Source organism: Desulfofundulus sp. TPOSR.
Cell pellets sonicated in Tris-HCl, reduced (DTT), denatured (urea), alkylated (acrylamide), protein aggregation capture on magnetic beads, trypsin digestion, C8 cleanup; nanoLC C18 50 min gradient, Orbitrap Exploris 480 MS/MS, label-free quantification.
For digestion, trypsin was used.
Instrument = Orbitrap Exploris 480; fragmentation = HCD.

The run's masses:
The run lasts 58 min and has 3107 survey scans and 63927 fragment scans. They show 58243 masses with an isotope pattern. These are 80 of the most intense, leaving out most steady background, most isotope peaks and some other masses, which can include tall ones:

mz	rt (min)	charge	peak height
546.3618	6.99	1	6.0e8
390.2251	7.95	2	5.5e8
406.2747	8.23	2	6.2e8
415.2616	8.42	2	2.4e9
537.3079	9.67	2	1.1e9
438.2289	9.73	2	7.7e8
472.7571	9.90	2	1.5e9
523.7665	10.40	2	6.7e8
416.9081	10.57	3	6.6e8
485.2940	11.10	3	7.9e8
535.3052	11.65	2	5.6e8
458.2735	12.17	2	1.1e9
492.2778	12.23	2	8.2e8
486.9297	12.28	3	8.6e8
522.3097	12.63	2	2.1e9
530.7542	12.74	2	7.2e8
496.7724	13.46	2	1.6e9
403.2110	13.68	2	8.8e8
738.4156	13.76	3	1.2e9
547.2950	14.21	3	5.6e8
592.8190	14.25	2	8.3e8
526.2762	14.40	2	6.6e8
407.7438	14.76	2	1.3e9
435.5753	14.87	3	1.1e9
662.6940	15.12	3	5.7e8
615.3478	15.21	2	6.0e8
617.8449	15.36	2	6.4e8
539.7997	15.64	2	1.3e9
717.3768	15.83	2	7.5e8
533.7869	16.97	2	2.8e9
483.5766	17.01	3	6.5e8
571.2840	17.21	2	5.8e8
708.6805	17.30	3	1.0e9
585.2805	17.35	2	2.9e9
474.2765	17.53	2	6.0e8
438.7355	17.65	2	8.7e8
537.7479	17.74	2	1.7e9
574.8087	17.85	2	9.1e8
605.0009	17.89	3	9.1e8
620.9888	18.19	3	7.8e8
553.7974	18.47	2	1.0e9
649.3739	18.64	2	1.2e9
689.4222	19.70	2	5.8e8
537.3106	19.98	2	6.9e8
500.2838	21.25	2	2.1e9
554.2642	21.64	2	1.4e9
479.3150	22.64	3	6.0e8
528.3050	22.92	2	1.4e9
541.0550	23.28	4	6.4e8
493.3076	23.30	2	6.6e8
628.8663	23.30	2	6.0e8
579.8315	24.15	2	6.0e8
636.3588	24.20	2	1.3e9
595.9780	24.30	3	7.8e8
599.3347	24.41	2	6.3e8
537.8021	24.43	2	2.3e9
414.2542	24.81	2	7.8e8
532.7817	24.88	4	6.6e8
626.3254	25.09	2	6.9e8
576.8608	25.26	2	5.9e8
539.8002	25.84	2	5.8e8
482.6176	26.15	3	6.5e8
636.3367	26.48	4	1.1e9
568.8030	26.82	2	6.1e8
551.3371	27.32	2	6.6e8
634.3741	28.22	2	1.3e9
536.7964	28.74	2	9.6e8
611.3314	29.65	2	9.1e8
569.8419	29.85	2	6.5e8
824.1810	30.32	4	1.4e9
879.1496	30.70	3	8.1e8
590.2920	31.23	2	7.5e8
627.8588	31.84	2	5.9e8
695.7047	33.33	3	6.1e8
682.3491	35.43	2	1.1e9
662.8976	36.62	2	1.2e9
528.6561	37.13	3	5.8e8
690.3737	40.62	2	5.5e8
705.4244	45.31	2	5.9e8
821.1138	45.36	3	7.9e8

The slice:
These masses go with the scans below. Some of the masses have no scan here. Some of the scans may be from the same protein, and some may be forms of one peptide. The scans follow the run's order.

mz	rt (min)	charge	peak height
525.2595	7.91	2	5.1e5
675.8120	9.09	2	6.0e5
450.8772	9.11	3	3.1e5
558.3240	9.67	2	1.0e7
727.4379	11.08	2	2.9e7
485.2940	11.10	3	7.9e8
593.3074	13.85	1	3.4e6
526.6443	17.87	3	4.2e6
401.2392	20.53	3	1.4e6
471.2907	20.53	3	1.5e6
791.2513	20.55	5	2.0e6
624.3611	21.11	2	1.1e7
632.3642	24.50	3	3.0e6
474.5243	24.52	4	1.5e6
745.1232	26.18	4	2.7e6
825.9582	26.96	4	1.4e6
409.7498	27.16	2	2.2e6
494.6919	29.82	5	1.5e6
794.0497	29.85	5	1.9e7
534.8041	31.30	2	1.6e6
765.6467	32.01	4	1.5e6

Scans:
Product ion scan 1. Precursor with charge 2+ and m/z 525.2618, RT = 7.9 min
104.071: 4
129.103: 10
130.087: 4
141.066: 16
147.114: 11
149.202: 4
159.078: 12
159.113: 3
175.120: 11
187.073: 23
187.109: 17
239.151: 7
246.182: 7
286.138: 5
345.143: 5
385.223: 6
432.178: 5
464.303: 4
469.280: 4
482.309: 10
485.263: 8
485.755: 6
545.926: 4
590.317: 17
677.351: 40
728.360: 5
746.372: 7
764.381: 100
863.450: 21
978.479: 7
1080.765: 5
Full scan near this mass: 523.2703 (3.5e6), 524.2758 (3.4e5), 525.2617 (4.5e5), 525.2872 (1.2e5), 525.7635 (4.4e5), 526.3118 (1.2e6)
Leading candidate: ADVSSSQEVK, 99%
Source protein: SDR family oxidoreductase (GFC01_15740, A0A6N7IU84, Desulfofundulus thermobenzoicus)
Labelled peaks:
104.071: 4 (unassigned)
129.103: 10 (y_1-H2O)
130.087: 4 (y_1-NH3)
141.066: 16 (unassigned)
147.114: 11 (y_1)
149.202: 4 (unassigned)
159.078: 12 (a_2)
159.113: 3 (int(VS-CO))
175.120: 11 (unassigned)
187.073: 23 (b_2)
187.109: 17 (int(VS))
239.151: 7 (unassigned)
246.182: 7 (y_2)
286.138: 5 (b_3)
345.143: 5 (int(SQE))
385.223: 6 (unassigned)
432.178: 5 (int(SSQE))
464.303: 4 (unassigned)
469.280: 4 (unassigned)
482.309: 10 (unassigned)
485.263: 8 (unassigned)
485.755: 6 (unassigned)
545.926: 4 (unassigned)
590.317: 17 (y_5)
677.351: 40 (y_6)
728.360: 5 (unassigned)
746.372: 7 (y_7-H2O)
764.381: 100 (y_7)
863.450: 21 (y_8)
978.479: 7 (y_9)
1080.765: 5 (unassigned)

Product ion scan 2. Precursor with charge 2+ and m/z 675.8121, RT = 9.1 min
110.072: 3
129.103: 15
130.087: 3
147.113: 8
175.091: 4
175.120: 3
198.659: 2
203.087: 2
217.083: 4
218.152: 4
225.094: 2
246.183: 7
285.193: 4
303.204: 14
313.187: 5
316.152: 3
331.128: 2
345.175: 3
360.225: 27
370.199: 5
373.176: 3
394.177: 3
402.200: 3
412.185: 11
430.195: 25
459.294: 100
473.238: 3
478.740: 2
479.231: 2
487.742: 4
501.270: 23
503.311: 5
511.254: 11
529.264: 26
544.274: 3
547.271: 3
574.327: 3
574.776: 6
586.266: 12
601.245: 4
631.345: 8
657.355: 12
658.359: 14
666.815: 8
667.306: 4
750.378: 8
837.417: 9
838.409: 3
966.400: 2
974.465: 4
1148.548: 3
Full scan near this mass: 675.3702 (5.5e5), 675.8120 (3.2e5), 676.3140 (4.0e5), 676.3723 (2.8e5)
Leading candidate: AMSSHSPNYSAAK, 99%
Source protein: SDR family oxidoreductase (GFC01_15740, A0A6N7IU84, Desulfofundulus thermobenzoicus)
Labelled peaks:
110.072: 3 (imm H)
129.103: 15 (y_1-H2O)
130.087: 3 (y_1-NH3)
147.113: 8 (y_1)
175.091: 4 (a_2)
175.120: 3 (unassigned)
198.659: 2 (unassigned)
203.087: 2 (b_2)
217.083: 4 (unassigned)
218.152: 4 (y_2)
225.094: 2 (unassigned)
246.183: 7 (unassigned)
285.193: 4 (unassigned)
303.204: 14 (unassigned)
313.187: 5 (unassigned)
316.152: 3 (unassigned)
331.128: 2 (unassigned)
345.175: 3 (unassigned)
360.225: 27 (unassigned)
370.199: 5 (unassigned)
373.176: 3 (unassigned)
394.177: 3 (unassigned)
402.200: 3 (unassigned)
412.185: 11 (unassigned)
430.195: 25 (unassigned)
459.294: 100 (unassigned)
473.238: 3 (unassigned)
478.740: 2 (y_9-H2O²⁺)
479.231: 2 (y_9-NH3²⁺)
487.742: 4 (y_9²⁺)
501.270: 23 (unassigned)
503.311: 5 (unassigned)
511.254: 11 (unassigned)
529.264: 26 (unassigned)
544.274: 3 (unassigned)
547.271: 3 (unassigned)
574.327: 3 (unassigned)
574.776: 6 (y_11²⁺)
586.266: 12 (unassigned)
601.245: 4 (b_6)
631.345: 8 (unassigned)
657.355: 12 (unassigned)
658.359: 14 (unassigned)
666.815: 8 (precursor-H2O²⁺)
667.306: 4 (precursor-NH3²⁺)
750.378: 8 (y_7)
837.417: 9 (y_8)
838.409: 3 (unassigned)
966.400: 2 (unassigned)
974.465: 4 (y_9)
1148.548: 3 (y_11)

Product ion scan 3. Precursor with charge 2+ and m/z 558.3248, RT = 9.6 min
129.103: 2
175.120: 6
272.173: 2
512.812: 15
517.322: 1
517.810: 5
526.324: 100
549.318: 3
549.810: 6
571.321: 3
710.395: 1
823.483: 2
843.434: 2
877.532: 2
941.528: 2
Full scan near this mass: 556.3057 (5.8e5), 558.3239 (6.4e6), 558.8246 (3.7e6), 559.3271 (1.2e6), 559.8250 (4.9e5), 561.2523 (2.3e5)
Leading candidate: M[Oxidation]KIRPLGER, 90%
Source protein: Co-chaperonin GroES (groES, A0A1M6E6F8, Desulfofundulus thermosubterraneus)
Labelled peaks:
129.103: 2 (unassigned)
175.120: 6 (y_1)
272.173: 2 (unassigned)
512.812: 15 (unassigned)
517.322: 1 (unassigned)
517.810: 5 (unassigned)
526.324: 100 (precursor-CH4SO²⁺)
549.318: 3 (precursor-H2O²⁺)
549.810: 6 (precursor-NH3²⁺)
571.321: 3 (y_5)
710.395: 1 (y_6-NH3)
823.483: 2 (y_7-NH3)
843.434: 2 (unassigned)
877.532: 2 (unassigned)
941.528: 2 (b_8)

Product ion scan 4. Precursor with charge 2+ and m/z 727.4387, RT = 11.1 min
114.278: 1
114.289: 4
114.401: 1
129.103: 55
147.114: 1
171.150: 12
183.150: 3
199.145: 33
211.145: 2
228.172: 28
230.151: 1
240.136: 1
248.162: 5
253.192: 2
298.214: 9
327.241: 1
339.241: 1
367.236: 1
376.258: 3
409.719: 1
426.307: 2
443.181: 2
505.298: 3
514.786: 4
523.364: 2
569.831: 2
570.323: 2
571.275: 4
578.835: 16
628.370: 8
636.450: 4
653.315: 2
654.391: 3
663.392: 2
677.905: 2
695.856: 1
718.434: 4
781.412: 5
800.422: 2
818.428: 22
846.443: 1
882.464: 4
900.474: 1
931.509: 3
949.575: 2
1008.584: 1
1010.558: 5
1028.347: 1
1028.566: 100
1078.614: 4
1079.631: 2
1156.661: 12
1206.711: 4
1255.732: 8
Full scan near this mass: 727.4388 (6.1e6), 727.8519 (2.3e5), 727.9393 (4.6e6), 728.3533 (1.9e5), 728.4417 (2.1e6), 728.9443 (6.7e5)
Leading candidate: VVVKPLPSEEKTK, 99%
Source protein: Co-chaperonin GroES (groES, A0A1M6E6F8, Desulfofundulus thermosubterraneus)
Labelled peaks:
114.278: 1 (unassigned)
114.289: 4 (unassigned)
114.401: 1 (unassigned)
129.103: 55 (y_1-H2O)
147.114: 1 (y_1)
171.150: 12 (a_2)
183.150: 3 (int(PL-CO))
199.145: 33 (b_2)
211.145: 2 (int(PL))
228.172: 28 (int(VK))
230.151: 1 (y_2-H2O)
240.136: 1 (unassigned)
248.162: 5 (y_2)
253.192: 2 (unassigned)
298.214: 9 (b_3)
327.241: 1 (int(VVK))
339.241: 1 (int(KPL))
367.236: 1 (unassigned)
376.258: 3 (y_3)
409.719: 1 (y_7²⁺)
426.307: 2 (b_4)
443.181: 2 (int(PSEE))
505.298: 3 (y_4)
514.786: 4 (y_9²⁺)
523.364: 2 (b_5)
569.831: 2 (y_10-H2O²⁺)
570.323: 2 (y_10-NH3²⁺)
571.275: 4 (int(PSEEK))
578.835: 16 (y_10²⁺)
628.370: 8 (y_11²⁺)
636.450: 4 (b_6)
653.315: 2 (int(PLPSEE))
654.391: 3 (b_12²⁺)
663.392: 2 (unassigned)
677.905: 2 (y_12²⁺)
695.856: 1 (unassigned)
718.434: 4 (precursor-H2O²⁺)
781.412: 5 (unassigned)
800.422: 2 (y_7-H2O)
818.428: 22 (y_7)
846.443: 1 (unassigned)
882.464: 4 (unassigned)
900.474: 1 (unassigned)
931.509: 3 (y_8)
949.575: 2 (b_9)
1008.584: 1 (unassigned)
1010.558: 5 (y_9-H2O)
1028.347: 1 (unassigned)
1028.566: 100 (y_9)
1078.614: 4 (b_10)
1079.631: 2 (unassigned)
1156.661: 12 (y_10)
1206.711: 4 (b_11)
1255.732: 8 (y_11)

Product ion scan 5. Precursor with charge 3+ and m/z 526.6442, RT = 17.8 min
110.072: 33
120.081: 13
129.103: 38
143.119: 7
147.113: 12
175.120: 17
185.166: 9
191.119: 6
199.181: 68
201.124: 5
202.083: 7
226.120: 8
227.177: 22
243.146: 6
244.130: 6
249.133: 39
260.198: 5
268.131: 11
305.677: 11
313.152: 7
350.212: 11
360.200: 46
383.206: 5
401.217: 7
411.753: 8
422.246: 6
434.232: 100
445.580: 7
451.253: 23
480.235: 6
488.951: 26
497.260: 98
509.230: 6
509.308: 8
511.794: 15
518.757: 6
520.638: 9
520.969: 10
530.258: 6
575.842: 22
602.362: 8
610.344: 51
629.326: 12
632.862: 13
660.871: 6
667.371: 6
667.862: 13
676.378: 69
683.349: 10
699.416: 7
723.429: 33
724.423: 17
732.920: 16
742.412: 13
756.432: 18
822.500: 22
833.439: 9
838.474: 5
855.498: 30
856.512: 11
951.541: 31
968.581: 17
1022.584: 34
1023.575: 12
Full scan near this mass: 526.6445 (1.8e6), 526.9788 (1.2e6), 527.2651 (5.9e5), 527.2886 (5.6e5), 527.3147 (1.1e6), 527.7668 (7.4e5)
Leading candidate: LLSNKAEVLIHGQR, 99%
Source protein: Alanine racemase (SAMN02745219_00488, A0A1M6BRM0, Desulfofundulus thermosubterraneus)
Labelled peaks:
110.072: 33 (imm H)
120.081: 13 (unassigned)
129.103: 38 (unassigned)
143.119: 7 (unassigned)
147.113: 12 (unassigned)
175.120: 17 (y_1)
185.166: 9 (unassigned)
191.119: 6 (unassigned)
199.181: 68 (a_2)
201.124: 5 (int(LS))
202.083: 7 (int(SN))
226.120: 8 (unassigned)
227.177: 22 (b_2)
243.146: 6 (int(NK))
244.130: 6 (unassigned)
249.133: 39 (y_4²⁺)
260.198: 5 (unassigned)
268.131: 11 (unassigned)
305.677: 11 (y_5²⁺)
313.152: 7 (unassigned)
350.212: 11 (unassigned)
360.200: 46 (y_3)
383.206: 5 (unassigned)
401.217: 7 (int(SNKA))
411.753: 8 (y_7²⁺)
422.246: 6 (y_11³⁺)
434.232: 100 (unassigned)
445.580: 7 (unassigned)
451.253: 23 (y_12³⁺)
480.235: 6 (y_4-NH3)
488.951: 26 (y_13³⁺)
497.260: 98 (y_4)
509.230: 6 (unassigned)
509.308: 8 (unassigned)
511.794: 15 (y_9²⁺)
518.757: 6 (unassigned)
520.638: 9 (precursor-H2O³⁺)
520.969: 10 (precursor-NH3³⁺)
530.258: 6 (unassigned)
575.842: 22 (y_10²⁺)
602.362: 8 (unassigned)
610.344: 51 (y_5)
629.326: 12 (unassigned)
632.862: 13 (y_11²⁺)
660.871: 6 (unassigned)
667.371: 6 (y_12-H2O²⁺)
667.862: 13 (y_12-NH3²⁺)
676.378: 69 (y_12²⁺)
683.349: 10 (unassigned)
699.416: 7 (unassigned)
723.429: 33 (y_6)
724.423: 17 (unassigned)
732.920: 16 (y_13²⁺)
742.412: 13 (unassigned)
756.432: 18 (b_7)
822.500: 22 (y_7)
833.439: 9 (unassigned)
838.474: 5 (b_8-NH3)
855.498: 30 (b_8)
856.512: 11 (unassigned)
951.541: 31 (y_8)
968.581: 17 (b_9)
1022.584: 34 (y_9)
1023.575: 12 (unassigned)

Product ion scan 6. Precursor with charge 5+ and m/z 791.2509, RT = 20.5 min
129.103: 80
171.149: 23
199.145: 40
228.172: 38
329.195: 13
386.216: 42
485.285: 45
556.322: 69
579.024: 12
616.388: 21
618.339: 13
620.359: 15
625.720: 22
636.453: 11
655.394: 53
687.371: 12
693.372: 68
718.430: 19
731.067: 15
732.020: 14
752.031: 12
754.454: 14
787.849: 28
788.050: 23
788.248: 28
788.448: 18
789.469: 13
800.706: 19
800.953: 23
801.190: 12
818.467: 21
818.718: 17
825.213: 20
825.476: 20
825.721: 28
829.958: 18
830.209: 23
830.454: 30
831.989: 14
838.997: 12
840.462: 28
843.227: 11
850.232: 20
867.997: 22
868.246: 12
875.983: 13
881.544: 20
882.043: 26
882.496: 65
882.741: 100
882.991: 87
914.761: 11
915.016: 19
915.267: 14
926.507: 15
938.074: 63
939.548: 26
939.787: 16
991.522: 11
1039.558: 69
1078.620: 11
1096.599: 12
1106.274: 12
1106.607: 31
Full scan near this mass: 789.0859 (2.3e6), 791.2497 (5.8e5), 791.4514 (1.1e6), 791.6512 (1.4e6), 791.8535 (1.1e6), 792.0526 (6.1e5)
Against scan 4, the neutral mass is about 2498.36 Da heavier. Shared peaks include that scan's b_2, b_6 and b_10.
Leading candidate: VVVKPLPSEEKTKGGIVLPETAKEKPQEGEVVAVGPGR, 90%
Source protein: Co-chaperonin GroES (groES, A0A1M6E6F8, Desulfofundulus thermosubterraneus)
Labelled peaks:
129.103: 80 (unassigned)
171.149: 23 (a_2)
199.145: 40 (b_2)
228.172: 38 (int(VK))
329.195: 13 (y_3)
386.216: 42 (y_4)
485.285: 45 (y_5)
556.322: 69 (y_6)
579.024: 12 (unassigned)
616.388: 21 (unassigned)
618.339: 13 (unassigned)
620.359: 15 (unassigned)
625.720: 22 (b_18³⁺)
636.453: 11 (b_6)
655.394: 53 (y_7)
687.371: 12 (unassigned)
693.372: 68 (y_20³⁺)
718.430: 19 (b_13²⁺)
731.067: 15 (y_21³⁺)
732.020: 14 (unassigned)
752.031: 12 (unassigned)
754.454: 14 (y_8)
787.849: 28 (precursor-NH3⁵⁺)
788.050: 23 (precursor-NH3⁵⁺+i)
788.248: 28 (precursor-NH3⁵⁺+2i)
788.448: 18 (precursor-NH3⁵⁺+3i)
789.469: 13 (unassigned)
800.706: 19 (unassigned)
800.953: 23 (unassigned)
801.190: 12 (unassigned)
818.467: 21 (unassigned)
818.718: 17 (unassigned)
825.213: 20 (unassigned)
825.476: 20 (unassigned)
825.721: 28 (unassigned)
829.958: 18 (unassigned)
830.209: 23 (unassigned)
830.454: 30 (unassigned)
831.989: 14 (b_16²⁺)
838.997: 12 (unassigned)
840.462: 28 (y_16²⁺)
843.227: 11 (unassigned)
850.232: 20 (unassigned)
867.997: 22 (unassigned)
868.246: 12 (unassigned)
875.983: 13 (y_17²⁺)
881.544: 20 (b_17²⁺)
882.043: 26 (b_17²⁺+i)
882.496: 65 (y_26³⁺)
882.741: 100 (unassigned)
882.991: 87 (unassigned)
914.761: 11 (unassigned)
915.016: 19 (unassigned)
915.267: 14 (unassigned)
926.507: 15 (y_18²⁺)
938.074: 63 (b_18²⁺)
939.548: 26 (unassigned)
939.787: 16 (unassigned)
991.522: 11 (unassigned)
1039.558: 69 (y_20²⁺)
1078.620: 11 (b_10)
1096.599: 12 (unassigned)
1106.274: 12 (y_32³⁺)
1106.607: 31 (y_32³⁺+i)

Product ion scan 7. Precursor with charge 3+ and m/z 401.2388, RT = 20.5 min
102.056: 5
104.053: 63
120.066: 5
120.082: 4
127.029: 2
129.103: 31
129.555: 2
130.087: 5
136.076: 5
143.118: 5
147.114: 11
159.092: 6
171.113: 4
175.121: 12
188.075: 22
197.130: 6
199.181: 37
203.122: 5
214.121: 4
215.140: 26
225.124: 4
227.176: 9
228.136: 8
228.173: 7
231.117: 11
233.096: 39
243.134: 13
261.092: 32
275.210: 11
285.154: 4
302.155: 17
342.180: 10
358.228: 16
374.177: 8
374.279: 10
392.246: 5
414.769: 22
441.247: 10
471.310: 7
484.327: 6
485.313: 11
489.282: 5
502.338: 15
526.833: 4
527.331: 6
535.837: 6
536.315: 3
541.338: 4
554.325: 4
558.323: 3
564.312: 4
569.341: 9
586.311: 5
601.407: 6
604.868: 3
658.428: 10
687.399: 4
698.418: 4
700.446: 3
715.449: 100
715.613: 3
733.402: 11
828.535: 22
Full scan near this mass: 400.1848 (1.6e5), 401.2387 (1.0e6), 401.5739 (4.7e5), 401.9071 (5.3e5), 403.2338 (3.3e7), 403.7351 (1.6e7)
Leading candidate: MLELGRTILR, 45%
Source protein: Spo0E like sporulation regulatory protein (SAMN02745219_02545, A0A1M6J9Q6, Desulfofundulus thermosubterraneus), if the peptide is right
Labelled peaks:
102.056: 5 (imm E)
104.053: 63 (imm M)
120.066: 5 (unassigned)
120.082: 4 (unassigned)
127.029: 2 (unassigned)
129.103: 31 (unassigned)
129.555: 2 (unassigned)
130.087: 5 (unassigned)
136.076: 5 (unassigned)
143.118: 5 (int(LG-CO))
147.114: 11 (unassigned)
159.092: 6 (unassigned)
171.113: 4 (int(LG))
175.121: 12 (y_1)
188.075: 22 (unassigned)
197.130: 6 (unassigned)
199.181: 37 (unassigned)
203.122: 5 (unassigned)
214.121: 4 (unassigned)
215.140: 26 (unassigned)
225.124: 4 (unassigned)
227.176: 9 (unassigned)
228.136: 8 (unassigned)
228.173: 7 (unassigned)
231.117: 11 (unassigned)
233.096: 39 (unassigned)
243.134: 13 (int(LE))
261.092: 32 (unassigned)
275.210: 11 (unassigned)
285.154: 4 (unassigned)
302.155: 17 (unassigned)
342.180: 10 (b_6-NH3²⁺)
358.228: 16 (y_6²⁺)
374.177: 8 (b_3)
374.279: 10 (unassigned)
392.246: 5 (unassigned)
414.769: 22 (y_7²⁺)
441.247: 10 (unassigned)
471.310: 7 (unassigned)
484.327: 6 (y_4-H2O)
485.313: 11 (y_4-NH3)
489.282: 5 (unassigned)
502.338: 15 (y_4)
526.833: 4 (y_9-H2O²⁺)
527.331: 6 (y_9-NH3²⁺)
535.837: 6 (y_9²⁺)
536.315: 3 (unassigned)
541.338: 4 (unassigned)
554.325: 4 (unassigned)
558.323: 3 (unassigned)
564.312: 4 (unassigned)
569.341: 9 (unassigned)
586.311: 5 (unassigned)
601.407: 6 (unassigned)
604.868: 3 (unassigned)
658.428: 10 (y_5)
687.399: 4 (unassigned)
698.418: 4 (y_6-NH3)
700.446: 3 (unassigned)
715.449: 100 (y_6)
715.613: 3 (unassigned)
733.402: 11 (unassigned)
828.535: 22 (y_7)

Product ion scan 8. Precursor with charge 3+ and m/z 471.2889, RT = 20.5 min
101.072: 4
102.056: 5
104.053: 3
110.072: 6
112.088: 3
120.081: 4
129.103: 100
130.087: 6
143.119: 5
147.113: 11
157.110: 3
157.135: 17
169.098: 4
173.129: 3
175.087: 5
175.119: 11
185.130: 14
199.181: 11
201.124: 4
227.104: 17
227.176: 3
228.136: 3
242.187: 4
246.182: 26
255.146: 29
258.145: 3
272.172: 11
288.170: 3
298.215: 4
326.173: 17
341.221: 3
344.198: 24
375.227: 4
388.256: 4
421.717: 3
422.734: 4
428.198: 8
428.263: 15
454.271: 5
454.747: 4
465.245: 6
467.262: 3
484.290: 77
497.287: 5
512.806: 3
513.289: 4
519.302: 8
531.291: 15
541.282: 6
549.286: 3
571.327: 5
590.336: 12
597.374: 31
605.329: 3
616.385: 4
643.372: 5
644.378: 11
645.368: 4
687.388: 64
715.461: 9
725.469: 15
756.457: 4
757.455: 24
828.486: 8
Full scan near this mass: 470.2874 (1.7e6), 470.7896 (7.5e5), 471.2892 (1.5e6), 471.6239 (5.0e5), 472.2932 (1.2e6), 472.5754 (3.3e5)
Leading candidate: RVIDLKPAMQLK, 99%
Source protein: Alanine racemase (SAMN02745219_00488, A0A1M6BRM0, Desulfofundulus thermosubterraneus)
Labelled peaks:
101.072: 4 (imm Q)
102.056: 5 (unassigned)
104.053: 3 (imm M)
110.072: 6 (unassigned)
112.088: 3 (imm R-NH3)
120.081: 4 (b_2-NH3²⁺)
129.103: 100 (y_1-H2O)
130.087: 6 (y_1-NH3)
143.119: 5 (unassigned)
147.113: 11 (y_1)
157.110: 3 (unassigned)
157.135: 17 (unassigned)
169.098: 4 (unassigned)
173.129: 3 (unassigned)
175.087: 5 (unassigned)
175.119: 11 (unassigned)
185.130: 14 (unassigned)
199.181: 11 (unassigned)
201.124: 4 (unassigned)
227.104: 17 (unassigned)
227.176: 3 (unassigned)
228.136: 3 (unassigned)
242.187: 4 (y_2-H2O)
246.182: 26 (unassigned)
255.146: 29 (unassigned)
258.145: 3 (unassigned)
272.172: 11 (unassigned)
288.170: 3 (unassigned)
298.215: 4 (unassigned)
326.173: 17 (unassigned)
341.221: 3 (unassigned)
344.198: 24 (y_6²⁺)
375.227: 4 (unassigned)
388.256: 4 (y_3)
421.717: 3 (unassigned)
422.734: 4 (unassigned)
428.198: 8 (int(PAMQ))
428.263: 15 (unassigned)
454.271: 5 (int(DLKP))
454.747: 4 (unassigned)
465.245: 6 (unassigned)
467.262: 3 (b_4-NH3)
484.290: 77 (b_4)
497.287: 5 (unassigned)
512.806: 3 (b_9²⁺)
513.289: 4 (unassigned)
519.302: 8 (y_4)
531.291: 15 (unassigned)
541.282: 6 (int(PAMQL))
549.286: 3 (unassigned)
571.327: 5 (unassigned)
590.336: 12 (y_5)
597.374: 31 (b_5)
605.329: 3 (unassigned)
616.385: 4 (unassigned)
643.372: 5 (unassigned)
644.378: 11 (unassigned)
645.368: 4 (unassigned)
687.388: 64 (y_6)
715.461: 9 (unassigned)
725.469: 15 (b_6)
756.457: 4 (unassigned)
757.455: 24 (unassigned)
828.486: 8 (unassigned)

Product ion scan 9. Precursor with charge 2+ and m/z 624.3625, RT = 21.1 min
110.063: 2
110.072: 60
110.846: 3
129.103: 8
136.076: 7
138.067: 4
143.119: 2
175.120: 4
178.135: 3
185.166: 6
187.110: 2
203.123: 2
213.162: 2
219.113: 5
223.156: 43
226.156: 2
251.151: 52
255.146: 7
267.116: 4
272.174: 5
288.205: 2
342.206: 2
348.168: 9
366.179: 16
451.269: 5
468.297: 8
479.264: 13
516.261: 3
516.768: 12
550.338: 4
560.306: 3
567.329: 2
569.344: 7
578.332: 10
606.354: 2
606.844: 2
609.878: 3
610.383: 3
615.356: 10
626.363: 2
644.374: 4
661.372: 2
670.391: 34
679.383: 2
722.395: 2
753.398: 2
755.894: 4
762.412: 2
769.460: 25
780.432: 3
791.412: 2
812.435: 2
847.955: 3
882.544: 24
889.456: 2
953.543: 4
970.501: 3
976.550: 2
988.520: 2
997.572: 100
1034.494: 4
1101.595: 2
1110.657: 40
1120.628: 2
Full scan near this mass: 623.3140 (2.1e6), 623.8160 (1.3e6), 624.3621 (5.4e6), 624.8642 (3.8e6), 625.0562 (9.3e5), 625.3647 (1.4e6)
Leading candidate: HLDLVTTPVPR, 99%
Source protein: SDR family oxidoreductase (GFC01_15740, A0A6N7IU84, Desulfofundulus thermobenzoicus)
Labelled peaks:
110.063: 2 (unassigned)
110.072: 60 (imm H)
110.846: 3 (unassigned)
129.103: 8 (unassigned)
136.076: 7 (unassigned)
138.067: 4 (unassigned)
143.119: 2 (unassigned)
175.120: 4 (y_1)
178.135: 3 (unassigned)
185.166: 6 (int(LV-CO))
187.110: 2 (unassigned)
203.123: 2 (unassigned)
213.162: 2 (int(LV))
219.113: 5 (unassigned)
223.156: 43 (a_2)
226.156: 2 (unassigned)
251.151: 52 (b_2)
255.146: 7 (y_2-NH3)
267.116: 4 (unassigned)
272.174: 5 (y_2)
288.205: 2 (unassigned)
342.206: 2 (int(LDL))
348.168: 9 (b_3-H2O)
366.179: 16 (b_3)
451.269: 5 (y_4-NH3)
468.297: 8 (y_4)
479.264: 13 (b_4)
516.261: 3 (unassigned)
516.768: 12 (unassigned)
550.338: 4 (a_5)
560.306: 3 (unassigned)
567.329: 2 (unassigned)
569.344: 7 (y_5)
578.332: 10 (b_5)
606.354: 2 (unassigned)
606.844: 2 (unassigned)
609.878: 3 (unassigned)
610.383: 3 (unassigned)
615.356: 10 (precursor-H2O²⁺)
626.363: 2 (unassigned)
644.374: 4 (unassigned)
661.372: 2 (b_6-H2O)
670.391: 34 (y_6)
679.383: 2 (b_6)
722.395: 2 (unassigned)
753.398: 2 (unassigned)
755.894: 4 (unassigned)
762.412: 2 (b_7-H2O)
769.460: 25 (y_7)
780.432: 3 (b_7)
791.412: 2 (unassigned)
812.435: 2 (unassigned)
847.955: 3 (unassigned)
882.544: 24 (y_8)
889.456: 2 (unassigned)
953.543: 4 (unassigned)
970.501: 3 (unassigned)
976.550: 2 (b_9)
988.520: 2 (unassigned)
997.572: 100 (y_9)
1034.494: 4 (unassigned)
1101.595: 2 (unassigned)
1110.657: 40 (y_10)
1120.628: 2 (unassigned)

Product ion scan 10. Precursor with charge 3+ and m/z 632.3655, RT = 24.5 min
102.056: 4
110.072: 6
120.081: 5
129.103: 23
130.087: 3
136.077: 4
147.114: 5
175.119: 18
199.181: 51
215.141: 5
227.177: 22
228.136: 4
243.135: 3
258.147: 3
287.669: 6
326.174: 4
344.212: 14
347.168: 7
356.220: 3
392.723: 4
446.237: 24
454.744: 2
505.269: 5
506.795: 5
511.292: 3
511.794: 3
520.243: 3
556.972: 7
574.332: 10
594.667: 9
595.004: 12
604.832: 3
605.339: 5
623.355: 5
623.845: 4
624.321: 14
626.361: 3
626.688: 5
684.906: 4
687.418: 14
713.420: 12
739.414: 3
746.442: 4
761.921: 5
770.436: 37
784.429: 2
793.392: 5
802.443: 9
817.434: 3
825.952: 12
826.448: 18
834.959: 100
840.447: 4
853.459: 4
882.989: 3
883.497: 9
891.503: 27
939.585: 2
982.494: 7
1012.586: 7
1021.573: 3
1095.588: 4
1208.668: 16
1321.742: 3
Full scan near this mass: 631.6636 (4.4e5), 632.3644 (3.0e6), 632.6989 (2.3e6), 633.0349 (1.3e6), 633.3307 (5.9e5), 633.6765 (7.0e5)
Leading candidate: LLENGTRVPIDLKVGDR, 99%
Source protein: Co-chaperonin GroES (groES, A0A1M6E6F8, Desulfofundulus thermosubterraneus)
Labelled peaks:
102.056: 4 (imm E)
110.072: 6 (unassigned)
120.081: 5 (unassigned)
129.103: 23 (unassigned)
130.087: 3 (unassigned)
136.077: 4 (unassigned)
147.114: 5 (unassigned)
175.119: 18 (y_1)
199.181: 51 (a_2)
215.141: 5 (int(LE-CO))
227.177: 22 (b_2)
228.136: 4 (unassigned)
243.135: 3 (int(LE))
258.147: 3 (unassigned)
287.669: 6 (y_5²⁺)
326.174: 4 (int(PID))
344.212: 14 (y_6²⁺)
347.168: 7 (y_3)
356.220: 3 (b_3)
392.723: 4 (b_7²⁺)
446.237: 24 (y_4)
454.744: 2 (unassigned)
505.269: 5 (unassigned)
506.795: 5 (y_9²⁺)
511.292: 3 (unassigned)
511.794: 3 (unassigned)
520.243: 3 (unassigned)
556.972: 7 (y_15³⁺)
574.332: 10 (y_5)
594.667: 9 (y_16³⁺)
595.004: 12 (y_16³⁺+i)
604.832: 3 (b_11²⁺)
605.339: 5 (unassigned)
623.355: 5 (unassigned)
623.845: 4 (unassigned)
624.321: 14 (unassigned)
626.361: 3 (precursor-H2O³⁺)
626.688: 5 (precursor-NH3³⁺)
684.906: 4 (y_12²⁺)
687.418: 14 (y_6)
713.420: 12 (y_13²⁺)
739.414: 3 (unassigned)
746.442: 4 (unassigned)
761.921: 5 (y_14-NH3²⁺)
770.436: 37 (y_14²⁺)
784.429: 2 (b_7)
793.392: 5 (unassigned)
802.443: 9 (y_7)
817.434: 3 (unassigned)
825.952: 12 (y_15-H2O²⁺)
826.448: 18 (y_15-NH3²⁺)
834.959: 100 (y_15²⁺)
840.447: 4 (unassigned)
853.459: 4 (unassigned)
882.989: 3 (y_16-NH3²⁺)
883.497: 9 (b_8)
891.503: 27 (y_16²⁺)
939.585: 2 (unassigned)
982.494: 7 (unassigned)
1012.586: 7 (y_9)
1021.573: 3 (unassigned)
1095.588: 4 (unassigned)
1208.668: 16 (b_11)
1321.742: 3 (b_12)

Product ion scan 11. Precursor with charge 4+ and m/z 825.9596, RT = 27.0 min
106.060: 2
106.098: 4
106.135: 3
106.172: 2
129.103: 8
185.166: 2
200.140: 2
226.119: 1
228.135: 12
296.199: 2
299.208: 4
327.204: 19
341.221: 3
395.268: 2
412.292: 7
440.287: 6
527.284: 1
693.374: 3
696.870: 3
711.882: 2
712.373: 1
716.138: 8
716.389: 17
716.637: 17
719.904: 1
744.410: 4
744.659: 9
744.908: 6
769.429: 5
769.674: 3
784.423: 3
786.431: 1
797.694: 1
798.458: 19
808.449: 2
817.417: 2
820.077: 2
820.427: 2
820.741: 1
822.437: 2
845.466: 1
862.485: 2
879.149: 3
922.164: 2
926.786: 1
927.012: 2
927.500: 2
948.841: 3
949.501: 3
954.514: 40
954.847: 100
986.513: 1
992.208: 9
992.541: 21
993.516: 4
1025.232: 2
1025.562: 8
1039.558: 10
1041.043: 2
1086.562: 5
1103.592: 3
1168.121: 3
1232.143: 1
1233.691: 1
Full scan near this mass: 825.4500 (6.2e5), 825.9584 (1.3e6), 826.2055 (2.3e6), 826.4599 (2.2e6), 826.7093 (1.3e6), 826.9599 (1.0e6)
Leading candidate: GGIVLPETAKEKPQEGEVVAVGPGRLLENGTR, 90%
Source protein: Co-chaperonin GroES (groES, A0A1M6E6F8, Desulfofundulus thermosubterraneus)
Labelled peaks:
106.060: 2 (unassigned)
106.098: 4 (unassigned)
106.135: 3 (unassigned)
106.172: 2 (unassigned)
129.103: 8 (unassigned)
185.166: 2 (unassigned)
200.140: 2 (a_3)
226.119: 1 (unassigned)
228.135: 12 (b_3)
296.199: 2 (unassigned)
299.208: 4 (a_4)
327.204: 19 (b_4)
341.221: 3 (unassigned)
395.268: 2 (unassigned)
412.292: 7 (a_5)
440.287: 6 (b_5)
527.284: 1 (int(PETAK))
693.374: 3 (y_20³⁺)
696.870: 3 (unassigned)
711.882: 2 (unassigned)
712.373: 1 (unassigned)
716.138: 8 (unassigned)
716.389: 17 (unassigned)
716.637: 17 (unassigned)
719.904: 1 (unassigned)
744.410: 4 (unassigned)
744.659: 9 (unassigned)
744.908: 6 (unassigned)
769.429: 5 (unassigned)
769.674: 3 (unassigned)
784.423: 3 (unassigned)
786.431: 1 (unassigned)
797.694: 1 (unassigned)
798.458: 19 (unassigned)
808.449: 2 (unassigned)
817.417: 2 (unassigned)
820.077: 2 (unassigned)
820.427: 2 (unassigned)
820.741: 1 (unassigned)
822.437: 2 (unassigned)
845.466: 1 (y_24³⁺)
862.485: 2 (y_17²⁺)
879.149: 3 (y_25³⁺)
922.164: 2 (y_26³⁺)
926.786: 1 (unassigned)
927.012: 2 (unassigned)
927.500: 2 (unassigned)
948.841: 3 (unassigned)
949.501: 3 (unassigned)
954.514: 40 (y_27³⁺)
954.847: 100 (y_27³⁺+i)
986.513: 1 (unassigned)
992.208: 9 (y_28³⁺)
992.541: 21 (y_28³⁺+i)
993.516: 4 (unassigned)
1025.232: 2 (y_29³⁺)
1025.562: 8 (unassigned)
1039.558: 10 (y_20²⁺)
1041.043: 2 (unassigned)
1086.562: 5 (unassigned)
1103.592: 3 (unassigned)
1168.121: 3 (y_22²⁺)
1232.143: 1 (unassigned)
1233.691: 1 (unassigned)

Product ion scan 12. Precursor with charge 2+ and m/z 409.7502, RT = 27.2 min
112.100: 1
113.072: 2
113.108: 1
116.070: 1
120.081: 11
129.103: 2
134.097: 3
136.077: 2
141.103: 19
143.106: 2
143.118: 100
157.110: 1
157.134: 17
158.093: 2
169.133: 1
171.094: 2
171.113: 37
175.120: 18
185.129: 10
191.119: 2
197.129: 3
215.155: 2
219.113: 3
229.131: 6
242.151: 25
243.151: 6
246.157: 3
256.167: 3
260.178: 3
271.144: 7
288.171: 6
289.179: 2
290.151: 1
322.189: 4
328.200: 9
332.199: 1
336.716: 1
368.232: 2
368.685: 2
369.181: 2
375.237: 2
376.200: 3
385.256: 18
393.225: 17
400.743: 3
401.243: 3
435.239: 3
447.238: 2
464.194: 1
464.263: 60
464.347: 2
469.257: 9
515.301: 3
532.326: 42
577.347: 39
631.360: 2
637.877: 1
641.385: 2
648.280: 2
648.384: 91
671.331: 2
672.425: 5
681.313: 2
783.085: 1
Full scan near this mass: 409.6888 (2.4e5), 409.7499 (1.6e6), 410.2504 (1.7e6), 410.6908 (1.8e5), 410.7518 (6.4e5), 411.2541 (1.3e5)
Leading candidate: GIALAFAR, 99%
Source protein: SDR family oxidoreductase (GFC01_15740, A0A6N7IU84, Desulfofundulus thermobenzoicus)
Labelled peaks:
112.100: 1 (unassigned)
113.072: 2 (unassigned)
113.108: 1 (unassigned)
116.070: 1 (unassigned)
120.081: 11 (imm F)
129.103: 2 (unassigned)
134.097: 3 (unassigned)
136.077: 2 (unassigned)
141.103: 19 (unassigned)
143.106: 2 (unassigned)
143.118: 100 (a_2)
157.110: 1 (y_1-H2O)
157.134: 17 (int(IA-CO))
158.093: 2 (y_1-NH3)
169.133: 1 (unassigned)
171.094: 2 (unassigned)
171.113: 37 (b_2)
175.120: 18 (y_1)
185.129: 10 (int(IA))
191.119: 2 (int(AF-CO))
197.129: 3 (unassigned)
215.155: 2 (unassigned)
219.113: 3 (int(AF))
229.131: 6 (y_2-NH3)
242.151: 25 (b_3)
243.151: 6 (unassigned)
246.157: 3 (y_2)
256.167: 3 (int(ALA))
260.178: 3 (unassigned)
271.144: 7 (unassigned)
288.171: 6 (unassigned)
289.179: 2 (y_5²⁺)
290.151: 1 (int(AFA))
322.189: 4 (unassigned)
328.200: 9 (unassigned)
332.199: 1 (int(LAF))
336.716: 1 (unassigned)
368.232: 2 (unassigned)
368.685: 2 (unassigned)
369.181: 2 (unassigned)
375.237: 2 (unassigned)
376.200: 3 (y_3-NH3)
385.256: 18 (unassigned)
393.225: 17 (y_3)
400.743: 3 (precursor-H2O²⁺)
401.243: 3 (precursor-H2O²⁺+i)
435.239: 3 (unassigned)
447.238: 2 (y_4-NH3)
464.194: 1 (unassigned)
464.263: 60 (y_4)
464.347: 2 (unassigned)
469.257: 9 (unassigned)
515.301: 3 (unassigned)
532.326: 42 (unassigned)
577.347: 39 (y_5)
631.360: 2 (y_6-NH3)
637.877: 1 (unassigned)
641.385: 2 (unassigned)
648.280: 2 (unassigned)
648.384: 91 (y_6)
671.331: 2 (unassigned)
672.425: 5 (unassigned)
681.313: 2 (unassigned)
783.085: 1 (unassigned)

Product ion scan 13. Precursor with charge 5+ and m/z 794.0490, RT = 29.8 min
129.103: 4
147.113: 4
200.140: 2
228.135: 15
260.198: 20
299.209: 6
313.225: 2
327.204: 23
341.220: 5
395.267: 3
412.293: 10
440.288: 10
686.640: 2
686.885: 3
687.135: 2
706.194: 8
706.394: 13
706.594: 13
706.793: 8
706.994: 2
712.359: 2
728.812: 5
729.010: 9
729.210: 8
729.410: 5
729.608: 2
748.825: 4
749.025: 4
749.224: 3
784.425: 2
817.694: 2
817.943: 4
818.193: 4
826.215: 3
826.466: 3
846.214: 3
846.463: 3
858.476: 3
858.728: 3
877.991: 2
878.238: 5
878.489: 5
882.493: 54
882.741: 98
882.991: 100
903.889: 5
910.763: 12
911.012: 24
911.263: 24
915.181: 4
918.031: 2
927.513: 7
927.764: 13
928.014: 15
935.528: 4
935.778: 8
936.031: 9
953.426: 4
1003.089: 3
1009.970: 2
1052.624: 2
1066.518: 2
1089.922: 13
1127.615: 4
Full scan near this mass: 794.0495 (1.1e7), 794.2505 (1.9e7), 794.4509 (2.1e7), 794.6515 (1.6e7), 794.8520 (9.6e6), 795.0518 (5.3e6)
Relative to scan 11, this peptide measures about 665.40 Da heavier. The peaks in common include that scan's b_3, b_4 and b_5. Moved by the same mass, divided by the ion's charge: scan 11's y_20³⁺ to 915.181 (y_26³⁺ here).
Leading candidate: GGIVLPETAKEKPQEGEVVAVGPGRLLENGTRVPIDLK, 90%
Source protein: Co-chaperonin GroES (groES, A0A1M6E6F8, Desulfofundulus thermosubterraneus)
Labelled peaks:
129.103: 4 (y_1-H2O)
147.113: 4 (y_1)
200.140: 2 (a_3)
228.135: 15 (b_3)
260.198: 20 (y_2)
299.209: 6 (a_4)
313.225: 2 (unassigned)
327.204: 23 (b_4)
341.220: 5 (unassigned)
395.267: 3 (unassigned)
412.293: 10 (a_5)
440.288: 10 (b_5)
686.640: 2 (unassigned)
686.885: 3 (unassigned)
687.135: 2 (unassigned)
706.194: 8 (unassigned)
706.394: 13 (unassigned)
706.594: 13 (unassigned)
706.793: 8 (unassigned)
706.994: 2 (unassigned)
712.359: 2 (unassigned)
728.812: 5 (unassigned)
729.010: 9 (unassigned)
729.210: 8 (unassigned)
729.410: 5 (unassigned)
729.608: 2 (unassigned)
748.825: 4 (unassigned)
749.025: 4 (unassigned)
749.224: 3 (unassigned)
784.425: 2 (unassigned)
817.694: 2 (unassigned)
817.943: 4 (b_16²⁺)
818.193: 4 (unassigned)
826.215: 3 (unassigned)
826.466: 3 (unassigned)
846.214: 3 (unassigned)
846.463: 3 (unassigned)
858.476: 3 (unassigned)
858.728: 3 (unassigned)
877.991: 2 (unassigned)
878.238: 5 (unassigned)
878.489: 5 (unassigned)
882.493: 54 (unassigned)
882.741: 98 (unassigned)
882.991: 100 (unassigned)
903.889: 5 (unassigned)
910.763: 12 (unassigned)
911.012: 24 (unassigned)
911.263: 24 (unassigned)
915.181: 4 (y_26³⁺)
918.031: 2 (y_17²⁺)
927.513: 7 (unassigned)
927.764: 13 (unassigned)
928.014: 15 (unassigned)
935.528: 4 (unassigned)
935.778: 8 (unassigned)
936.031: 9 (unassigned)
953.426: 4 (unassigned)
1003.089: 3 (y_19²⁺)
1009.970: 2 (unassigned)
1052.624: 2 (y_20²⁺)
1066.518: 2 (unassigned)
1089.922: 13 (unassigned)
1127.615: 4 (unassigned)

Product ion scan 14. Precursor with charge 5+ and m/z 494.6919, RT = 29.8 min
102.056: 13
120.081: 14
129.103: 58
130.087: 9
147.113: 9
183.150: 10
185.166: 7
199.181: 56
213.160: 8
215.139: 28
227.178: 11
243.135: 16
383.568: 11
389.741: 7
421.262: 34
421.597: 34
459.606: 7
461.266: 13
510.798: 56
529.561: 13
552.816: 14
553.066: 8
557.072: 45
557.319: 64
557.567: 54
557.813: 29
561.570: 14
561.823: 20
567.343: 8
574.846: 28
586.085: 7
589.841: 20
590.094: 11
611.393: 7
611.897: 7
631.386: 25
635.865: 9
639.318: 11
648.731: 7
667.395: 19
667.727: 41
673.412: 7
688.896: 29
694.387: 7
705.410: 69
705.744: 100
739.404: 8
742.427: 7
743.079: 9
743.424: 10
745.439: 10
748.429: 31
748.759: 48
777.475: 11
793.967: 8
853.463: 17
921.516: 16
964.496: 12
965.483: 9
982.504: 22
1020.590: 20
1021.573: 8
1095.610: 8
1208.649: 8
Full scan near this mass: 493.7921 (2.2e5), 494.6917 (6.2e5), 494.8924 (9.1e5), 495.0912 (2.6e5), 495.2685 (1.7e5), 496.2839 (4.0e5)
Relative to scan 10, this peptide measures about 574.35 Da heavier. The peaks in common include scan 10's b_2 and b_11. Moved by the same mass, divided by the ion's charge: that scan's y_3 to 921.516 (y_8 here), y_4 to 1020.590 (y_9 here), y_5²⁺ to 574.846 (y_10²⁺ here), y_6²⁺ to 631.386 (y_11²⁺ here), y_9²⁺ to 793.967 (y_14²⁺ here).
Leading candidate: LLENGTRVPIDLKVGDRVLFSK, 99%
Source protein: Co-chaperonin GroES (groES, A0A1M6E6F8, Desulfofundulus thermosubterraneus)
Labelled peaks:
102.056: 13 (imm E)
120.081: 14 (imm F)
129.103: 58 (y_1-H2O)
130.087: 9 (y_1-NH3)
147.113: 9 (y_1)
183.150: 10 (unassigned)
185.166: 7 (unassigned)
199.181: 56 (a_2)
213.160: 8 (unassigned)
215.139: 28 (unassigned)
227.178: 11 (b_2)
243.135: 16 (unassigned)
383.568: 11 (y_10³⁺)
389.741: 7 (unassigned)
421.262: 34 (y_11³⁺)
421.597: 34 (y_11³⁺+i)
459.606: 7 (y_12³⁺)
461.266: 13 (y_8²⁺)
510.798: 56 (y_9²⁺)
529.561: 13 (unassigned)
552.816: 14 (unassigned)
553.066: 8 (unassigned)
557.072: 45 (unassigned)
557.319: 64 (unassigned)
557.567: 54 (unassigned)
557.813: 29 (unassigned)
561.570: 14 (unassigned)
561.823: 20 (unassigned)
567.343: 8 (unassigned)
574.846: 28 (y_10²⁺)
586.085: 7 (unassigned)
589.841: 20 (unassigned)
590.094: 11 (unassigned)
611.393: 7 (unassigned)
611.897: 7 (unassigned)
631.386: 25 (y_11²⁺)
635.865: 9 (unassigned)
639.318: 11 (unassigned)
648.731: 7 (unassigned)
667.395: 19 (y_18³⁺)
667.727: 41 (y_18³⁺+i)
673.412: 7 (unassigned)
688.896: 29 (y_12²⁺)
694.387: 7 (unassigned)
705.410: 69 (y_19³⁺)
705.744: 100 (y_19³⁺+i)
739.404: 8 (unassigned)
742.427: 7 (unassigned)
743.079: 9 (unassigned)
743.424: 10 (unassigned)
745.439: 10 (y_13²⁺)
748.429: 31 (y_20³⁺)
748.759: 48 (y_20³⁺+i)
777.475: 11 (unassigned)
793.967: 8 (y_14²⁺)
853.463: 17 (unassigned)
921.516: 16 (y_8)
964.496: 12 (unassigned)
965.483: 9 (unassigned)
982.504: 22 (unassigned)
1020.590: 20 (y_9)
1021.573: 8 (unassigned)
1095.610: 8 (unassigned)
1208.649: 8 (b_11)

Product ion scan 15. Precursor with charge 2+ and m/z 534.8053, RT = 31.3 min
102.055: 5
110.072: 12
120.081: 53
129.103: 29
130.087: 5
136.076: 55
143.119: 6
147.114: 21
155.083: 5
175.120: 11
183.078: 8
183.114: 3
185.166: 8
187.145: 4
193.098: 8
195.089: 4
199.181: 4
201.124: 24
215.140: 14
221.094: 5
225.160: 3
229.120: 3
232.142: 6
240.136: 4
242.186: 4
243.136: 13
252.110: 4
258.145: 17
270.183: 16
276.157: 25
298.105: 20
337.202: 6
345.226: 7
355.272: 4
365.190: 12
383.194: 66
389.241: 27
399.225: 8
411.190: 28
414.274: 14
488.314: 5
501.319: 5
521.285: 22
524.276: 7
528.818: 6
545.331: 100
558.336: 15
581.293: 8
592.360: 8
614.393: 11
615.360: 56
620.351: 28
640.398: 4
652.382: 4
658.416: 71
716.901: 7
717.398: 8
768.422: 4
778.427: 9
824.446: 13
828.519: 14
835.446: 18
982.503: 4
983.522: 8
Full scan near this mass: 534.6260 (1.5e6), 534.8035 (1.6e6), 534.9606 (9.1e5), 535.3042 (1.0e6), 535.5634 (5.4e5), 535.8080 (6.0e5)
Leading candidate: [Glu->pyro-Glu]-EADILGVIEK, 75%
Source protein: Co-chaperonin GroES (groES, A0A1M6E6F8, Desulfofundulus thermosubterraneus), if the peptide is right
Labelled peaks:
102.055: 5 (imm E)
110.072: 12 (unassigned)
120.081: 53 (unassigned)
129.103: 29 (y_1-H2O)
130.087: 5 (y_1-NH3)
136.076: 55 (unassigned)
143.119: 6 (unassigned)
147.114: 21 (y_1)
155.083: 5 (a_2)
175.120: 11 (unassigned)
183.078: 8 (b_2)
183.114: 3 (unassigned)
185.166: 8 (unassigned)
187.145: 4 (unassigned)
193.098: 8 (unassigned)
195.089: 4 (unassigned)
199.181: 4 (unassigned)
201.124: 24 (unassigned)
215.140: 14 (unassigned)
221.094: 5 (unassigned)
225.160: 3 (unassigned)
229.120: 3 (unassigned)
232.142: 6 (unassigned)
240.136: 4 (unassigned)
242.186: 4 (unassigned)
243.136: 13 (unassigned)
252.110: 4 (unassigned)
258.145: 17 (y_2-H2O)
270.183: 16 (int(LGV))
276.157: 25 (y_2)
298.105: 20 (b_3)
337.202: 6 (unassigned)
345.226: 7 (unassigned)
355.272: 4 (unassigned)
365.190: 12 (unassigned)
383.194: 66 (a_4)
389.241: 27 (y_3)
399.225: 8 (int(DILG))
411.190: 28 (b_4)
414.274: 14 (unassigned)
488.314: 5 (y_4)
501.319: 5 (unassigned)
521.285: 22 (unassigned)
524.276: 7 (b_5)
528.818: 6 (unassigned)
545.331: 100 (y_5)
558.336: 15 (unassigned)
581.293: 8 (b_6)
592.360: 8 (unassigned)
614.393: 11 (unassigned)
615.360: 56 (unassigned)
620.351: 28 (unassigned)
640.398: 4 (y_6-H2O)
652.382: 4 (unassigned)
658.416: 71 (y_6)
716.901: 7 (unassigned)
717.398: 8 (unassigned)
768.422: 4 (unassigned)
778.427: 9 (unassigned)
824.446: 13 (unassigned)
828.519: 14 (unassigned)
835.446: 18 (unassigned)
982.503: 4 (unassigned)
983.522: 8 (unassigned)

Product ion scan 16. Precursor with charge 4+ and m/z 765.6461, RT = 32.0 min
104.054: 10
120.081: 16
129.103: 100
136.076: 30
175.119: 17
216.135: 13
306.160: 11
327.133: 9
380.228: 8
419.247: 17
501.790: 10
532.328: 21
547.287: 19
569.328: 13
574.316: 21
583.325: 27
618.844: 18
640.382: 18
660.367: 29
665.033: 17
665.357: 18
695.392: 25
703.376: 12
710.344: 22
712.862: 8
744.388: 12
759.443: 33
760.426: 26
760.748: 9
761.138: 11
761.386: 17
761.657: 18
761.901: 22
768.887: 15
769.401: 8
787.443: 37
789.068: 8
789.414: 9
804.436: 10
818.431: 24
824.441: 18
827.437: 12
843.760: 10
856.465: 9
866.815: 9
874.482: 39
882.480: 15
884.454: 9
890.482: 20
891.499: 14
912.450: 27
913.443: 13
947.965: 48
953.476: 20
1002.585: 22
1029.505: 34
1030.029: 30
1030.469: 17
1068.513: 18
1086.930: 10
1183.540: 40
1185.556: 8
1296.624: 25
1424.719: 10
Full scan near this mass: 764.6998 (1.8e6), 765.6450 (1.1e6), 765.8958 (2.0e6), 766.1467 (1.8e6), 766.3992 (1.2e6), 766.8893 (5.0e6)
Leading candidate: VGDRVLFSKYAGNEVKIDDEEYLIMR, 99%
Source protein: Co-chaperonin GroES (groES, A0A1M6E6F8, Desulfofundulus thermosubterraneus)
Labelled peaks:
104.054: 10 (imm M)
120.081: 16 (imm F)
129.103: 100 (a_2)
136.076: 30 (imm Y)
175.119: 17 (y_1)
216.135: 13 (int(SK))
306.160: 11 (y_2)
327.133: 9 (unassigned)
380.228: 8 (unassigned)
419.247: 17 (y_3)
501.790: 10 (b_9²⁺)
532.328: 21 (y_4)
547.287: 19 (unassigned)
569.328: 13 (unassigned)
574.316: 21 (b_10-H2O²⁺)
583.325: 27 (b_10²⁺)
618.844: 18 (b_11²⁺)
640.382: 18 (b_6)
660.367: 29 (unassigned)
665.033: 17 (unassigned)
665.357: 18 (unassigned)
695.392: 25 (y_5)
703.376: 12 (unassigned)
710.344: 22 (unassigned)
712.862: 8 (y_11²⁺)
744.388: 12 (unassigned)
759.443: 33 (unassigned)
760.426: 26 (unassigned)
760.748: 9 (unassigned)
761.138: 11 (precursor-H2O⁴⁺)
761.386: 17 (precursor-NH3⁴⁺)
761.657: 18 (unassigned)
761.901: 22 (unassigned)
768.887: 15 (b_14²⁺)
769.401: 8 (unassigned)
787.443: 37 (b_7)
789.068: 8 (b_21³⁺)
789.414: 9 (unassigned)
804.436: 10 (unassigned)
818.431: 24 (b_15²⁺)
824.441: 18 (y_6)
827.437: 12 (unassigned)
843.760: 10 (unassigned)
856.465: 9 (b_8-H2O)
866.815: 9 (unassigned)
874.482: 39 (b_8)
882.480: 15 (b_16²⁺)
884.454: 9 (unassigned)
890.482: 20 (unassigned)
891.499: 14 (unassigned)
912.450: 27 (y_15²⁺)
913.443: 13 (unassigned)
947.965: 48 (y_16²⁺)
953.476: 20 (y_7)
1002.585: 22 (b_9)
1029.505: 34 (y_17²⁺)
1030.029: 30 (unassigned)
1030.469: 17 (unassigned)
1068.513: 18 (y_8)
1086.930: 10 (unassigned)
1183.540: 40 (y_9)
1185.556: 8 (unassigned)
1296.624: 25 (y_10)
1424.719: 10 (y_11)

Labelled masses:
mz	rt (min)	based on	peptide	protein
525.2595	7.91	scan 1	ADVSSSQEVK	SDR family oxidoreductase (A0A6N7IU84)
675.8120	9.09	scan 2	AMSSHSPNYSAAK	SDR family oxidoreductase (A0A6N7IU84)
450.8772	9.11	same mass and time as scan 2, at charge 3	AMSSHSPNYSAAK	SDR family oxidoreductase (A0A6N7IU84)
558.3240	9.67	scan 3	M[Oxidation]KIRPLGER	groES
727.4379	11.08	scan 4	VVVKPLPSEEKTK	groES
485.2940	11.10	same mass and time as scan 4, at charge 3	VVVKPLPSEEKTK	groES
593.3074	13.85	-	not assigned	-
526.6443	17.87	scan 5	LLSNKAEVLIHGQR	Alanine racemase (A0A1M6BRM0)
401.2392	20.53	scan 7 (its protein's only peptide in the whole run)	MLELGRTILR (only a guess)	Spo0E like sporulation regulatory protein (A0A1M6J9Q6), if the peptide is right (rests on one peptide)
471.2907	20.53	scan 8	RVIDLKPAMQLK	Alanine racemase (A0A1M6BRM0)
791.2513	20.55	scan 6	VVVKPLPSEEKTKGGIVLPETAKEKPQEGEVVAVGPGR	groES
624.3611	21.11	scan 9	HLDLVTTPVPR	SDR family oxidoreductase (A0A6N7IU84)
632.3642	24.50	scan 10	LLENGTRVPIDLKVGDR	groES
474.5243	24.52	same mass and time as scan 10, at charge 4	LLENGTRVPIDLKVGDR	groES
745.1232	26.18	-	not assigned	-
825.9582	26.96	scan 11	GGIVLPETAKEKPQEGEVVAVGPGRLLENGTR	groES
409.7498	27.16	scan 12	GIALAFAR	SDR family oxidoreductase (A0A6N7IU84)
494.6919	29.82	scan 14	LLENGTRVPIDLKVGDRVLFSK	groES
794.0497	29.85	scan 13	GGIVLPETAKEKPQEGEVVAVGPGRLLENGTRVPIDLK	groES
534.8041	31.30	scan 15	[Glu->pyro-Glu]-EADILGVIEK (uncertain)	groES, if the peptide is right
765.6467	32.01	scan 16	VGDRVLFSKYAGNEVKIDDEEYLIMR	groES

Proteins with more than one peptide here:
- Scans 1, 2, 9 and 12: 4 peptides of SDR family oxidoreductase (GFC01_15740, A0A6N7IU84, Desulfofundulus thermobenzoicus). These scans cover residues 20-27, 61-70, 106-116 and 171-183 of its 275 residues.
- Scans 3, 4, 6, 10, 11, 13, 14 and 16: 8 peptides of Co-chaperonin GroES (groES, A0A1M6E6F8, Desulfofundulus thermosubterraneus). These scans cover residues 1-86 of its 96 residues. Scan 15 may belong here too.
- Scans 5 and 8: 2 peptides of Alanine racemase (SAMN02745219_00488, A0A1M6BRM0, Desulfofundulus thermosubterraneus). These scans cover residues 242-253 and 296-309 of its 379 residues.